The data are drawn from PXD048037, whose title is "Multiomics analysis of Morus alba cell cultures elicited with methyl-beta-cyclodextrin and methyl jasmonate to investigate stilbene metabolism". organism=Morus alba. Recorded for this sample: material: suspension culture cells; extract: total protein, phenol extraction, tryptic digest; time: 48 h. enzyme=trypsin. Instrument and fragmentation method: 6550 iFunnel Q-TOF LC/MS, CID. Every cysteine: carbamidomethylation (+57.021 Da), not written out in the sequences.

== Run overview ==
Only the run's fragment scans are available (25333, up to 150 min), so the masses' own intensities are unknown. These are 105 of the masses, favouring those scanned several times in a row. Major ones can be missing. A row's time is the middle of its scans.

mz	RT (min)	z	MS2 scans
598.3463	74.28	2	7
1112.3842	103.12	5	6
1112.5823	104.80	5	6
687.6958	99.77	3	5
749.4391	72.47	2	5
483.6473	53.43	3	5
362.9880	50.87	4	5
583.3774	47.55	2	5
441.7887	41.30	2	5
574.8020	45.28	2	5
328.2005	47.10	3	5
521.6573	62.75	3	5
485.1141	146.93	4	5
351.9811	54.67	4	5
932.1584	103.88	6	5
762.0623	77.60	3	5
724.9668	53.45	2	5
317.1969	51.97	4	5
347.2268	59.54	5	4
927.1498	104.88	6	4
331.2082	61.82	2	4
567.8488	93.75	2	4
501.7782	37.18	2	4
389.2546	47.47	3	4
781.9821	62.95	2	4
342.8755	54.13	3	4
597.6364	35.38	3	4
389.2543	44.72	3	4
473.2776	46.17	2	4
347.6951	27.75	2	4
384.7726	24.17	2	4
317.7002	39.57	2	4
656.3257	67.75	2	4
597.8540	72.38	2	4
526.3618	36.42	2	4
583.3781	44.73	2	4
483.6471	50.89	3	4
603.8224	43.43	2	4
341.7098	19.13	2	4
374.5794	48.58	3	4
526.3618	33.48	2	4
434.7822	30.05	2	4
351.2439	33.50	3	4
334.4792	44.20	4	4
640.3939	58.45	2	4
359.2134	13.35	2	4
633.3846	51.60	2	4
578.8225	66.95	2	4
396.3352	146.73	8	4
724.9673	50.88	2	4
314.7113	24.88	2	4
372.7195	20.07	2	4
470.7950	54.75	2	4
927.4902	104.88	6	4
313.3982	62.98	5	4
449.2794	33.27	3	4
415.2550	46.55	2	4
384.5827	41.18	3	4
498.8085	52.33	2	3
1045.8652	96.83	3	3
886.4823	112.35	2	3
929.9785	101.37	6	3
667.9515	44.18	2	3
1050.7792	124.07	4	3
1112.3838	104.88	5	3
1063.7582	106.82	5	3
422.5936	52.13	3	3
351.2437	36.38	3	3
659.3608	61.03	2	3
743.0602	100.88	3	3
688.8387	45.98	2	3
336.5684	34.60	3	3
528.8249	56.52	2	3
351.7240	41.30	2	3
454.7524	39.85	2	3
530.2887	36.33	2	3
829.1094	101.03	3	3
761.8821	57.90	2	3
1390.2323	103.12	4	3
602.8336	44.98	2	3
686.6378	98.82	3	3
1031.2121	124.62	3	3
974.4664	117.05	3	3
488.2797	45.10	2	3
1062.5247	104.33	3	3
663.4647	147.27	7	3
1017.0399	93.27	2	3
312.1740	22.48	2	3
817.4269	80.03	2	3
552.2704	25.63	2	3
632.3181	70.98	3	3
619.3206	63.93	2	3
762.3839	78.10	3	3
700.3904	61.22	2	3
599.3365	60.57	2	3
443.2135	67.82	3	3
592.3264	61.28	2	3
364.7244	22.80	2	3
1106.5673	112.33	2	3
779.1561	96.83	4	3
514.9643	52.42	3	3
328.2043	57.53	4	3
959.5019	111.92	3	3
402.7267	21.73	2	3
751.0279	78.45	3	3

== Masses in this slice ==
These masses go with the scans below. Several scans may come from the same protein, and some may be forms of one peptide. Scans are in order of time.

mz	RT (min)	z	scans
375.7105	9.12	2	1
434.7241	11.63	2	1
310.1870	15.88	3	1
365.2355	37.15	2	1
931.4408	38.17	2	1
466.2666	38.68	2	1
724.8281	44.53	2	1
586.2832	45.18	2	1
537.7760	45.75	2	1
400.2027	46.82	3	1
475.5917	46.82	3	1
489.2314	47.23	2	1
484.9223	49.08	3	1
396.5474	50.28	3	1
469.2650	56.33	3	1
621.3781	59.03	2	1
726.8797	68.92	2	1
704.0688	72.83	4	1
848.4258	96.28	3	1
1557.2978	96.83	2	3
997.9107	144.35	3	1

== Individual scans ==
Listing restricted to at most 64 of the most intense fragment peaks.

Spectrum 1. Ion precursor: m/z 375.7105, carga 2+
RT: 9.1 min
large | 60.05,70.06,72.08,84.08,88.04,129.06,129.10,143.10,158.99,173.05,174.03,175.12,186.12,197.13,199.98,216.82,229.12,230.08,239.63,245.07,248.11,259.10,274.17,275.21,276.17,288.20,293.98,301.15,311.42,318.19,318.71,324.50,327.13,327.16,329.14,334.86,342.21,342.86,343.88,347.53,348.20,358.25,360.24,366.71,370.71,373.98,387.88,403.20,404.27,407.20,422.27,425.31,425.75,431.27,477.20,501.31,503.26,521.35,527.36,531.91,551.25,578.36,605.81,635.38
Best match: DGGVFKK - 0.98
Source protein: peptidylprolyl isomerase (L484_015821, W9RDP0, Morus notabilis)
Fragment annotation:
275.21  y2
422.27  y3
521.35  y4
578.36  y5
635.38  y6
318.19  y6++
173.05  b2
230.08  b3
329.14  b4
129.10  y1-H2O
404.27  y3-H2O
72.08  imm(V)
84.08  imm(K-NH3)

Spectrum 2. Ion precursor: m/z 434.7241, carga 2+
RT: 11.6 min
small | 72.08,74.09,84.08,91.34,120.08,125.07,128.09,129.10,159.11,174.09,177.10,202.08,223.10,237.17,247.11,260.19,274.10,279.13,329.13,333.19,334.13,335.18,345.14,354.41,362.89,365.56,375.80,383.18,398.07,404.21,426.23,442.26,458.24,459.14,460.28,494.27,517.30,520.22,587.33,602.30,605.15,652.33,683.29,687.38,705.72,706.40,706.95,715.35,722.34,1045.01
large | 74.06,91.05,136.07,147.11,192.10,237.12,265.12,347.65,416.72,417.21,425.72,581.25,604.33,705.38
Best match: YTSGEAIK - 0.99
Source protein: Epidermis-specific secreted glycoprotein EP1 (L484_018656, W9SNF9, Morus notabilis)
Fragment annotation:
147.11  y1
260.19  y2
460.28  y4
517.30  y5
604.33  y6
705.38  y7
265.12  b2
722.34  b7
442.26  y4-H2O
247.11  b2-H2O
237.12  a2
425.72  prec-H2O++
345.14  internal SGEA
74.06  imm(T)
84.08  imm(K-NH3)
136.07  imm(Y)

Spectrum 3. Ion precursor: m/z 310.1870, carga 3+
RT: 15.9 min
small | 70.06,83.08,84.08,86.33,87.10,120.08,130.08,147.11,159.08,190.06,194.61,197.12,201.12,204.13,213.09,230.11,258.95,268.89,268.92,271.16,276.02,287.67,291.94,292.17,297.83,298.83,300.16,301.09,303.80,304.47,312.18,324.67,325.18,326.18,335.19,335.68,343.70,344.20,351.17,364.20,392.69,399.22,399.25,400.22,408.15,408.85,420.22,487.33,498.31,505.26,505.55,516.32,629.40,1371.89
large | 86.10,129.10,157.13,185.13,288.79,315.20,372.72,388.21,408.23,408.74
Best match: ALDLGVNVK - 0.35
Source protein: Plasma membrane ATPase (L484_025700, W9R3M4, Morus notabilis), if the peptide is right
Fragment annotation:
147.11  y1
516.32  y5
629.40  y6
315.20  y6++
372.72  y7++
185.13  b2
300.16  b3
129.10  y1-H2O
364.20  y7-NH3++
157.13  a2
399.22  internal LDLG
86.10  imm(L/I)
87.10  imm(L/I) isotope

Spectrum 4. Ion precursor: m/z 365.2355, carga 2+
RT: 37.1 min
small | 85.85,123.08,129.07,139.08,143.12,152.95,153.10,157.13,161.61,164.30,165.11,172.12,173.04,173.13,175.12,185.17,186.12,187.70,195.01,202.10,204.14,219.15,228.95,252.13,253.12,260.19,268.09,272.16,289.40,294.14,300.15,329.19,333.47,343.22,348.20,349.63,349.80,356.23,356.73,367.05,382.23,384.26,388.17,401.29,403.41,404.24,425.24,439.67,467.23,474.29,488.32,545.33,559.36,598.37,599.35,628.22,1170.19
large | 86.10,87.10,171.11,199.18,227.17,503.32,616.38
Best match: IGASLLR - 0.98
Source protein: Peroxidase (L484_002213, W9QCN8, Morus notabilis)
Fragment annotation:
175.12  y1
401.29  y3
488.32  y4
559.36  y5
616.38  y6
171.11  b2
329.19  b4
384.26  y3-NH3
598.37  y6-H2O
599.35  y6-NH3
153.10  b2-H2O
143.12  a2
356.23  prec-H2O++
129.07  internal GA
227.17  internal LL
86.10  imm(L/I)
172.12  b2 isotope

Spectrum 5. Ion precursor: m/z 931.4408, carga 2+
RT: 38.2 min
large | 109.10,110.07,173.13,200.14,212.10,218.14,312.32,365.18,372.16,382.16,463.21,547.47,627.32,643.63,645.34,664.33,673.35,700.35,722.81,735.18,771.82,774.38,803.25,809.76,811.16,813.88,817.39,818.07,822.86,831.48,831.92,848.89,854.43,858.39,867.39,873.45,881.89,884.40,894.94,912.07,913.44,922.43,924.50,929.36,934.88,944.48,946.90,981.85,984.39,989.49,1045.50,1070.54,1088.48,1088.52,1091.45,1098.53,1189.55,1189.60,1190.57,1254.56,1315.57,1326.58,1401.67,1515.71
Best match: none found

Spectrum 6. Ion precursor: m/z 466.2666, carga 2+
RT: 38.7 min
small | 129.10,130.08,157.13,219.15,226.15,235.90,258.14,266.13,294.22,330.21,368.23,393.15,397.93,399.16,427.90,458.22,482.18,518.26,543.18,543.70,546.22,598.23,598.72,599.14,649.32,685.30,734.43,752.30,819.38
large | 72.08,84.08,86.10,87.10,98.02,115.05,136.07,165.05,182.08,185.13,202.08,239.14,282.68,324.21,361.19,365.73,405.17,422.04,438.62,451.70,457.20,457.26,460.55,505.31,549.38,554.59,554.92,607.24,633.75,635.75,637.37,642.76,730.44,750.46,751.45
Best match: NSPKPLLY - 0.85
Source protein: Epidermis-specific secreted glycoprotein EP1 (L484_018656, W9SNF9, Morus notabilis)
Fragment annotation:
182.08  y1
505.31  y4
730.44  y6
365.73  y6++
202.08  b2
637.37  b6
750.46  b7
457.26  prec-H2O++
549.38  internal PKPLL
86.10  imm(L/I)
136.07  imm(Y)

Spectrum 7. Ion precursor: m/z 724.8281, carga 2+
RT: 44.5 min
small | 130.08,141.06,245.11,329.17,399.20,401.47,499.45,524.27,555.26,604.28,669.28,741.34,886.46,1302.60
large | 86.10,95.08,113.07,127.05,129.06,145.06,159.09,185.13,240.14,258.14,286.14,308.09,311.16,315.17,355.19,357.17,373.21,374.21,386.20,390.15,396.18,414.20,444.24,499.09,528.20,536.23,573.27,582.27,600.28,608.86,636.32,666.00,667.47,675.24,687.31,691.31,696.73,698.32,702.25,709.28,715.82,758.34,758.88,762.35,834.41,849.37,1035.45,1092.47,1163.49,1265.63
Best match: N[+0.9840]GLAGWSASCAPEK - 0.99
Source protein: Epidermis-specific secreted glycoprotein EP1 (L484_018656, W9SNF9, Morus notabilis)
Fragment annotation:
373.21  y3
444.24  y4
604.28  y5
691.31  y6
762.35  y7
849.37  y8
1035.45  y9
1092.47  y10
1163.49  y11
582.27  y11++
286.14  b3
357.17  b4
414.20  b5
600.28  b6
687.31  b7
758.34  b8
130.08  y1-NH3
355.19  y3-H2O
396.18  b5-H2O
258.14  a3
715.82  prec-H2O++
185.13  internal LA
390.15  internal ASCA
86.10  imm(L/I)
159.09  imm(W)

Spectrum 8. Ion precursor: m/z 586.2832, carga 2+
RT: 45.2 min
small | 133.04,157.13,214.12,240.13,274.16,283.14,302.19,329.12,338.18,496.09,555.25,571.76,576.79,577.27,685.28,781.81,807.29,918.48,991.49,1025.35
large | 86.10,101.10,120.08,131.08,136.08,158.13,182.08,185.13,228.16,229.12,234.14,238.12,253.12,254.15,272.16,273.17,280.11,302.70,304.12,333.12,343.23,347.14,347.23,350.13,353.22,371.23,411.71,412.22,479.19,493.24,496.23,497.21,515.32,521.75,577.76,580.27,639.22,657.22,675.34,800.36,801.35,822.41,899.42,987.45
Best match: EGYFCPALSK - 0.90
Source protein: peptidylprolyl isomerase (L484_015821, W9RDP0, Morus notabilis)
Fragment annotation:
234.14  y2
347.23  y3
515.32  y5
675.34  y6
338.18  y6++
822.41  y7
411.71  y7++
493.24  y8++
521.75  y9++
350.13  b3
497.21  b4
657.22  b5
479.19  b4-H2O
639.22  b5-H2O
807.29  b7-H2O
577.27  prec-H2O++
577.76  prec-NH3++
157.13  internal AL-CO
185.13  internal AL
272.16  internal ALS
86.10  imm(L/I)
120.08  imm(F)
136.08  imm(Y)

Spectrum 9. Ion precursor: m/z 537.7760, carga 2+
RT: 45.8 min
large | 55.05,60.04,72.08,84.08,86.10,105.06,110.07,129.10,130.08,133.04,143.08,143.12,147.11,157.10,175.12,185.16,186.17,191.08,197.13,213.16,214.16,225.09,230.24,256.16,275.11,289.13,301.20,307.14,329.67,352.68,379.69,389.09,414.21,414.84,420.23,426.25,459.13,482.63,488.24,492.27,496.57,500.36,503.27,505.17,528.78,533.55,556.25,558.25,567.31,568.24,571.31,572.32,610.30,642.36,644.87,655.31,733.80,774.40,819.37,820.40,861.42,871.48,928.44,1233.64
Best match: VGVDHFLCK - 0.99
Source protein: Epidermis-specific secreted glycoprotein EP1 (L484_018656, W9SNF9, Morus notabilis)
Fragment annotation:
147.11  y1
307.14  y2
420.23  y3
352.68  y5++
819.37  y6
488.24  y8++
157.10  b2
256.16  b3
655.31  b6
928.44  b8
130.08  y1-NH3
289.13  y2-H2O
129.10  a2
528.78  prec-H2O++
558.25  internal HFLC
72.08  imm(V)
86.10  imm(L/I)
110.07  imm(H)
133.04  imm(C(cam))

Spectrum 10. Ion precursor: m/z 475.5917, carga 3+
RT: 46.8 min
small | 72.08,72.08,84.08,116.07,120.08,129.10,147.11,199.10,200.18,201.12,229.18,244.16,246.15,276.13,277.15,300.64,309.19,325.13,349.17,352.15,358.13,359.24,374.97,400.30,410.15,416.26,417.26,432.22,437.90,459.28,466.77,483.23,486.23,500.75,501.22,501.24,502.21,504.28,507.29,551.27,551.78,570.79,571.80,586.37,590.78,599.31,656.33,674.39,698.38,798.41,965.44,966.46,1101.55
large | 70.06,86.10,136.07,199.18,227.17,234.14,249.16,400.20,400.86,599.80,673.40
Best match: LLPTGNMVLHDSK - 0.99
Source protein: Epidermis-specific secreted glycoprotein EP1 (L484_018656, W9SNF9, Morus notabilis)
Fragment annotation:
147.11  y1
234.14  y2
349.17  y3
486.23  y4
599.31  y5
698.38  y6
500.75  y9++
1101.55  y10
551.27  y10++
599.80  y11++
400.20  y11+++
656.33  y12++
437.90  y12+++
227.17  b2
129.10  y1-H2O
590.78  y11-H2O++
199.18  a2
70.06  imm(P)
72.08  imm(V)
84.08  imm(K-NH3)
86.10  imm(L/I)

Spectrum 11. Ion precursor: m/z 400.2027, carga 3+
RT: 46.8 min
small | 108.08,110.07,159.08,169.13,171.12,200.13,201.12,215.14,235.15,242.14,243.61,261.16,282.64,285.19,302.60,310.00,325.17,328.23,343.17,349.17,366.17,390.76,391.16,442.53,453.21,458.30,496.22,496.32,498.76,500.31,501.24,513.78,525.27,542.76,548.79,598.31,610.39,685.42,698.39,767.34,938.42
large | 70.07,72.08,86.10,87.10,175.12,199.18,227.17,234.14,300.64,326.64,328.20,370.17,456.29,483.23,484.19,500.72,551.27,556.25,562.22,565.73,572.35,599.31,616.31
Against scan 10, this peptide measures about 226.17 Da lighter. The peaks in common include scan 10's y2, y3, y5, y6 and y10++.
Best match: PTGNMVLHDSK - 0.90
Source protein: Epidermis-specific secreted glycoprotein EP1 (L484_018656, W9SNF9, Morus notabilis)
Fragment annotation:
234.14  y2
349.17  y3
599.31  y5
698.39  y6
551.27  y10++
370.17  b4
483.23  b9++
542.76  y10-NH3++
484.19  b5-NH3
171.12  a2
366.17  internal LHD
453.21  internal LHDS
70.07  imm(P)
72.08  imm(V)
86.10  imm(L/I)
110.07  imm(H)

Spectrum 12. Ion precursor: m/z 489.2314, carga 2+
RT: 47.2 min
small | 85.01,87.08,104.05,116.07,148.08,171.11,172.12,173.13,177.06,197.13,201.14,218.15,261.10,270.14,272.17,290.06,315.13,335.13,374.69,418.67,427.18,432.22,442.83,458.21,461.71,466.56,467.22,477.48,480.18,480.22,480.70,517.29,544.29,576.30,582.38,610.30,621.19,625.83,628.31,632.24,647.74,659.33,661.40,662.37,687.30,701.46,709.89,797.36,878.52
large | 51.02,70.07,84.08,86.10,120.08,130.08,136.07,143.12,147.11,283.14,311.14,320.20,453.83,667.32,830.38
Best match: FYGNMFAK - 0.98
Source protein: peptidylprolyl isomerase (L484_015821, W9RDP0, Morus notabilis)
Fragment annotation:
147.11  y1
218.15  y2
610.30  y5
667.32  y6
830.38  y7
311.14  b2
130.08  y1-NH3
283.14  a2
480.22  prec-H2O++
84.08  imm(K-NH3)
104.05  imm(M)
120.08  imm(F)
136.07  imm(Y)

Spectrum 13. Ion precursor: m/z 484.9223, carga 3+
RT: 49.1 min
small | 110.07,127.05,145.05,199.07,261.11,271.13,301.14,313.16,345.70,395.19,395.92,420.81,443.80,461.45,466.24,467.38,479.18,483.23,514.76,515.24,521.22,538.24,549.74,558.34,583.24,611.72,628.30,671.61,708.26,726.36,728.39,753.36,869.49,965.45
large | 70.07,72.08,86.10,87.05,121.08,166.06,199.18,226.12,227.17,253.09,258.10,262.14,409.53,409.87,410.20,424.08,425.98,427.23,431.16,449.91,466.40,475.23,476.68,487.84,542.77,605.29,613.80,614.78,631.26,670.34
Best match: not identified

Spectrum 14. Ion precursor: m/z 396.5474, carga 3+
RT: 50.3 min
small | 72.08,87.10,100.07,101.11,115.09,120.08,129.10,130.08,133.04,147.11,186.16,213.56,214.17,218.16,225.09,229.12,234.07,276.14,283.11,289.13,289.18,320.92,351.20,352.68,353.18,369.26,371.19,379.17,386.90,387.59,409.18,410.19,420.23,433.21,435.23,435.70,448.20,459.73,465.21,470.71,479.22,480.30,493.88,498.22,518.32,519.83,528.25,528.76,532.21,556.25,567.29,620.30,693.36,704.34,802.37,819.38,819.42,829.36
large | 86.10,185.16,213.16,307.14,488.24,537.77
Compared with scan 9, the neutral mass is about 113.08 Da heavier. The peaks in common include that scan's y1, y2, y3, y5++, y6 and y8++. Moved by the same mass: scan 9's b3 to 369.26 (b4 here).
Best match: IVGVDHFLCK - 0.99
Source protein: Epidermis-specific secreted glycoprotein EP1 (L484_018656, W9SNF9, Morus notabilis)
Fragment annotation:
147.11  y1
307.14  y2
420.23  y3
567.29  y4
352.68  y5++
819.38  y6
410.19  y6++
459.73  y7++
488.24  y8++
537.77  y9++
213.16  b2
369.26  b4
129.10  y1-H2O
130.08  y1-NH3
479.22  y8-H2O++
185.16  a2
371.19  internal VGVD
72.08  imm(V)
86.10  imm(L/I)
101.11  imm(K)
120.08  imm(F)
186.16  a2 isotope

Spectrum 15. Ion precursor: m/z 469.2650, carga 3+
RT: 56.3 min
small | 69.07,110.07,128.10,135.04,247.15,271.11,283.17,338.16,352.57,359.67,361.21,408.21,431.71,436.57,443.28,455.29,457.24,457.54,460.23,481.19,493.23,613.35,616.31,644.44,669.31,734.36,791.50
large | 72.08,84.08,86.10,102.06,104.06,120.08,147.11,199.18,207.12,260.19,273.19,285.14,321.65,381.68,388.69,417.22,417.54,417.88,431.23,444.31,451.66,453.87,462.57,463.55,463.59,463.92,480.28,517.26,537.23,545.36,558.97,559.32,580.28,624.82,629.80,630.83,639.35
Best match: KFHSDFVTAIIK - 0.99
Source protein: Peroxidase (L484_002213, W9QCN8, Morus notabilis)
Fragment annotation:
147.11  y1
260.19  y2
444.31  y4
545.36  y5
273.19  y5++
644.44  y6
791.50  y7
639.35  y11++
207.12  b3++
381.68  b6++
517.26  b9++
630.83  y11-NH3++
463.59  prec-NH3+++
247.15  internal FV
285.14  internal FH
72.08  imm(V)
84.08  imm(K-NH3)
86.10  imm(L/I)
110.07  imm(H)
120.08  imm(F)

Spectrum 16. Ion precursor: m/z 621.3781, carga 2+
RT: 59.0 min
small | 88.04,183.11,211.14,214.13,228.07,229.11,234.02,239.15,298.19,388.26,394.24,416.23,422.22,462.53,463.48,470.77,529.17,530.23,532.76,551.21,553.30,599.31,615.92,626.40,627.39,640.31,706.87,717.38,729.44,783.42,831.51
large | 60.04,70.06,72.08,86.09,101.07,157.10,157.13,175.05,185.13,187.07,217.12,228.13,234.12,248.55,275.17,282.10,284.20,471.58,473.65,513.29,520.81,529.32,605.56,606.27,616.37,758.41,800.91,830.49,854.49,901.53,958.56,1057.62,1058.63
Best match: AIVGATLEVIQK - 0.99
Source protein: Large ribosomal subunit protein eL24 (L484_010561, W9SJ04, Morus notabilis)
Fragment annotation:
275.17  y2
388.26  y3
616.37  y5
729.44  y6
830.49  y7
901.53  y8
958.56  y9
1057.62  y10
529.32  y10++
185.13  b2
284.20  b3
626.40  b7
854.49  b9
470.77  y9-H2O++
520.81  y10-NH3++
394.24  b5-H2O
157.13  a2
228.13  internal VGA
72.08  imm(V)
86.09  imm(L/I)

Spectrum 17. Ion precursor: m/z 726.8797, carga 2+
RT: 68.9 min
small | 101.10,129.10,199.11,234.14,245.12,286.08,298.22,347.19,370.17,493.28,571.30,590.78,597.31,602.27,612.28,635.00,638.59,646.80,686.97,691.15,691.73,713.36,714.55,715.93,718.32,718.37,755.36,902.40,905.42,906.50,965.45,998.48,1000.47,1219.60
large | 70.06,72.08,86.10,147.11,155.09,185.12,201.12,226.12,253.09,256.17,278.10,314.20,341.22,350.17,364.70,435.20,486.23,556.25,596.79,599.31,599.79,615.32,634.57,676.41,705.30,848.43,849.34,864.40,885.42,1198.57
Relative to scan 10, the neutral mass is about 27.99 Da heavier. The peaks in common include scan 10's y2, y4, y5 and y11++.
Best match: [+27.9949]-LLPTGNMVLHDSK - 0.85
Source protein: Epidermis-specific secreted glycoprotein EP1 (L484_018656, W9SNF9, Morus notabilis)
Fragment annotation:
234.14  y2
486.23  y4
599.31  y5
1000.47  y9
1198.57  y11
599.79  y11++
755.36  b7
1219.60  b11
590.78  y11-H2O++
718.37  prec-NH3++
370.17  internal PTGN
70.06  imm(P)
72.08  imm(V)
86.10  imm(L/I)

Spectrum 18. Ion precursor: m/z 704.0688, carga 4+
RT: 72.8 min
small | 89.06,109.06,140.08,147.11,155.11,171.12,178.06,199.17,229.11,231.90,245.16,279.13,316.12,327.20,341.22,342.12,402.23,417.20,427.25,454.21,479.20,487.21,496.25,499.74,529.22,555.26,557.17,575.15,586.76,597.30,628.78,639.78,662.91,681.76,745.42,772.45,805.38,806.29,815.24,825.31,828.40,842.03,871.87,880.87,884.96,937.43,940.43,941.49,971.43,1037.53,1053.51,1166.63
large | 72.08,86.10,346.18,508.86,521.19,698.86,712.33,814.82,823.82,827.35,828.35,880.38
Best match: LHFHDCFVNGCDGSILLDDTSSFR picked at isotope +1 - 0.85
Source protein: Peroxidase (L484_002213, W9QCN8, Morus notabilis)
Fragment annotation:
496.25  y4
597.30  y5
712.33  y6
827.35  y7
940.43  y8
1053.51  y9
479.20  b7++
823.82  b14++
880.38  b15++
814.82  b14-H2O++
871.87  b15-NH3++
72.08  imm(V)
86.10  imm(L/I)
828.35  y7 isotope

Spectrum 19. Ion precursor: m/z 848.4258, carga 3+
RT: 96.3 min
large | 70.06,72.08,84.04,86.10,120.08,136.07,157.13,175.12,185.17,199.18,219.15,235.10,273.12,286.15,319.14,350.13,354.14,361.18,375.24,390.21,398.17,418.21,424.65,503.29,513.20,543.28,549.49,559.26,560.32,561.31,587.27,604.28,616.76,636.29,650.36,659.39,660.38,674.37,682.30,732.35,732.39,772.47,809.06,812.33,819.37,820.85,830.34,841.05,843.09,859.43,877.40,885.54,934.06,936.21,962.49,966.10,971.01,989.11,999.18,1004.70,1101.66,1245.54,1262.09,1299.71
Best match: GNFVWQSFDYPTDTILVGQSLR - 0.99
Source protein: Epidermis-specific secreted glycoprotein EP1 (L484_018656, W9SNF9, Morus notabilis)
Fragment annotation:
175.12  y1
375.24  y3
503.29  y4
560.32  y5
659.39  y6
772.47  y7
885.54  y8
1299.71  y12
650.36  y12++
319.14  b3
418.21  b4
604.28  b5
732.35  b6
819.37  b7
543.28  y5-NH3
587.27  b5-NH3
390.21  a4
350.13  internal SFD
513.20  internal SFDY
70.06  imm(P)
72.08  imm(V)
84.04  imm(Q-NH3)
86.10  imm(L/I)
120.08  imm(F)
136.07  imm(Y)

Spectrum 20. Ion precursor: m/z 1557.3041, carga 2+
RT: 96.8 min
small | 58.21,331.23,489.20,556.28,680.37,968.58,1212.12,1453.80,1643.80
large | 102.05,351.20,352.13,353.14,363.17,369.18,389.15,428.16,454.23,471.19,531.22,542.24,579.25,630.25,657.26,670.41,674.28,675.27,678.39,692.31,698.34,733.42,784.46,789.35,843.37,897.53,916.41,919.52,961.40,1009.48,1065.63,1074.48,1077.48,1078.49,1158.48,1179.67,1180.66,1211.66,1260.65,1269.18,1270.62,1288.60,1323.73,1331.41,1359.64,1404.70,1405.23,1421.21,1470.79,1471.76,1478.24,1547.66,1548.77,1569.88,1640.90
Best match: none found

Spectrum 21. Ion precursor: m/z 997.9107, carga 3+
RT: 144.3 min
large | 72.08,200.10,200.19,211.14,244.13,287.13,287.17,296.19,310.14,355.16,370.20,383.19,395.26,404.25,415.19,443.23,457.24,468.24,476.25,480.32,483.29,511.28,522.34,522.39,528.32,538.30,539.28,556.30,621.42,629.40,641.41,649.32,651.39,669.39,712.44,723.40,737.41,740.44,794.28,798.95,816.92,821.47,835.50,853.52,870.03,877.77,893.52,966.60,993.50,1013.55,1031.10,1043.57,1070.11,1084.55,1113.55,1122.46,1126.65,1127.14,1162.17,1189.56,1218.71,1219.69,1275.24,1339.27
Best match: VSGAQLLAILPLALVHTLGNLFTNMSLGK - 0.90
Source protein: Phosphoenolpyruvate/phosphate translocator 1 (L484_003466, W9QZB8, Morus notabilis)
Fragment annotation:
404.25  y4
649.32  y6
1013.55  y19++
1070.11  y20++
1126.65  y21++
1162.17  y22++
1218.71  y23++
1275.24  y24++
1339.27  y25++
244.13  b3
443.23  b5
556.30  b6
669.39  b7
740.44  b8
853.52  b9
966.60  b10
993.50  y9-NH3
538.30  b6-H2O
539.28  b6-NH3
651.39  b7-H2O
723.40  b8-NH3
835.50  b9-H2O
712.44  a8
211.14  internal LP
72.08  imm(V)

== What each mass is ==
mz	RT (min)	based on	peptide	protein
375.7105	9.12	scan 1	DGGVFKK	peptidylprolyl isomerase (W9RDP0)
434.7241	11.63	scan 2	YTSGEAIK	Epidermis-specific secreted glycoprotein EP1 (W9SNF9)
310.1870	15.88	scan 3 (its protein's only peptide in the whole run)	ALDLGVNVK (only a guess)	Plasma membrane ATPase (W9R3M4), if the peptide is right (rests on one peptide)
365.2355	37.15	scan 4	IGASLLR	Peroxidase (W9QCN8)
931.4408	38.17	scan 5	unassigned	-
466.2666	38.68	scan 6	NSPKPLLY	Epidermis-specific secreted glycoprotein EP1 (W9SNF9)
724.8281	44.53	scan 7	N[+0.9840]GLAGWSASCAPEK	Epidermis-specific secreted glycoprotein EP1 (W9SNF9)
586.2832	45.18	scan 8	EGYFCPALSK	peptidylprolyl isomerase (W9RDP0)
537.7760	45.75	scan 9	VGVDHFLCK	Epidermis-specific secreted glycoprotein EP1 (W9SNF9)
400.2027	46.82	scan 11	PTGNMVLHDSK	Epidermis-specific secreted glycoprotein EP1 (W9SNF9)
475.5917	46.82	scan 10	LLPTGNMVLHDSK	Epidermis-specific secreted glycoprotein EP1 (W9SNF9)
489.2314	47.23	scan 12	FYGNMFAK	peptidylprolyl isomerase (W9RDP0)
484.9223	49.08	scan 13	unassigned	-
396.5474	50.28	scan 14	IVGVDHFLCK	Epidermis-specific secreted glycoprotein EP1 (W9SNF9)
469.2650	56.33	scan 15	KFHSDFVTAIIK	Peroxidase (W9QCN8)
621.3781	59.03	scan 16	AIVGATLEVIQK	Large ribosomal subunit protein eL24 (W9SJ04)
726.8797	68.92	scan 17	[+27.9949]-LLPTGNMVLHDSK	Epidermis-specific secreted glycoprotein EP1 (W9SNF9)
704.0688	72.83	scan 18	LHFHDCFVNGCDGSILLDDTSSFR picked at isotope +1	Peroxidase (W9QCN8)
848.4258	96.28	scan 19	GNFVWQSFDYPTDTILVGQSLR	Epidermis-specific secreted glycoprotein EP1 (W9SNF9)
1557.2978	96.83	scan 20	unassigned	-
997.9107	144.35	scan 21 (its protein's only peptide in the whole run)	VSGAQLLAILPLALVHTLGNLFTNMSLGK	Phosphoenolpyruvate/phosphate translocator 1 (W9QZB8) (rests on one peptide)

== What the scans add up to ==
- Scans 1, 8 and 12: 3 peptides of peptidylprolyl isomerase (L484_015821, W9RDP0, Morus notabilis). These scans cover residues 154-160, 203-212 and 521-528 of its 547 residues.
- Scans 2, 6, 7, 9, 10, 11, 14, 17 and 19: 8 peptides of Epidermis-specific secreted glycoprotein EP1 (L484_018656, W9SNF9, Morus notabilis). These scans cover residues 144-178, 217-224, 334-347 and 361-378 of its 429 residues.
- Scans 4, 15 and 18: 3 peptides of Peroxidase (L484_002213, W9QCN8, Morus notabilis). These scans cover residues 61-91 and 293-304 of its 326 residues.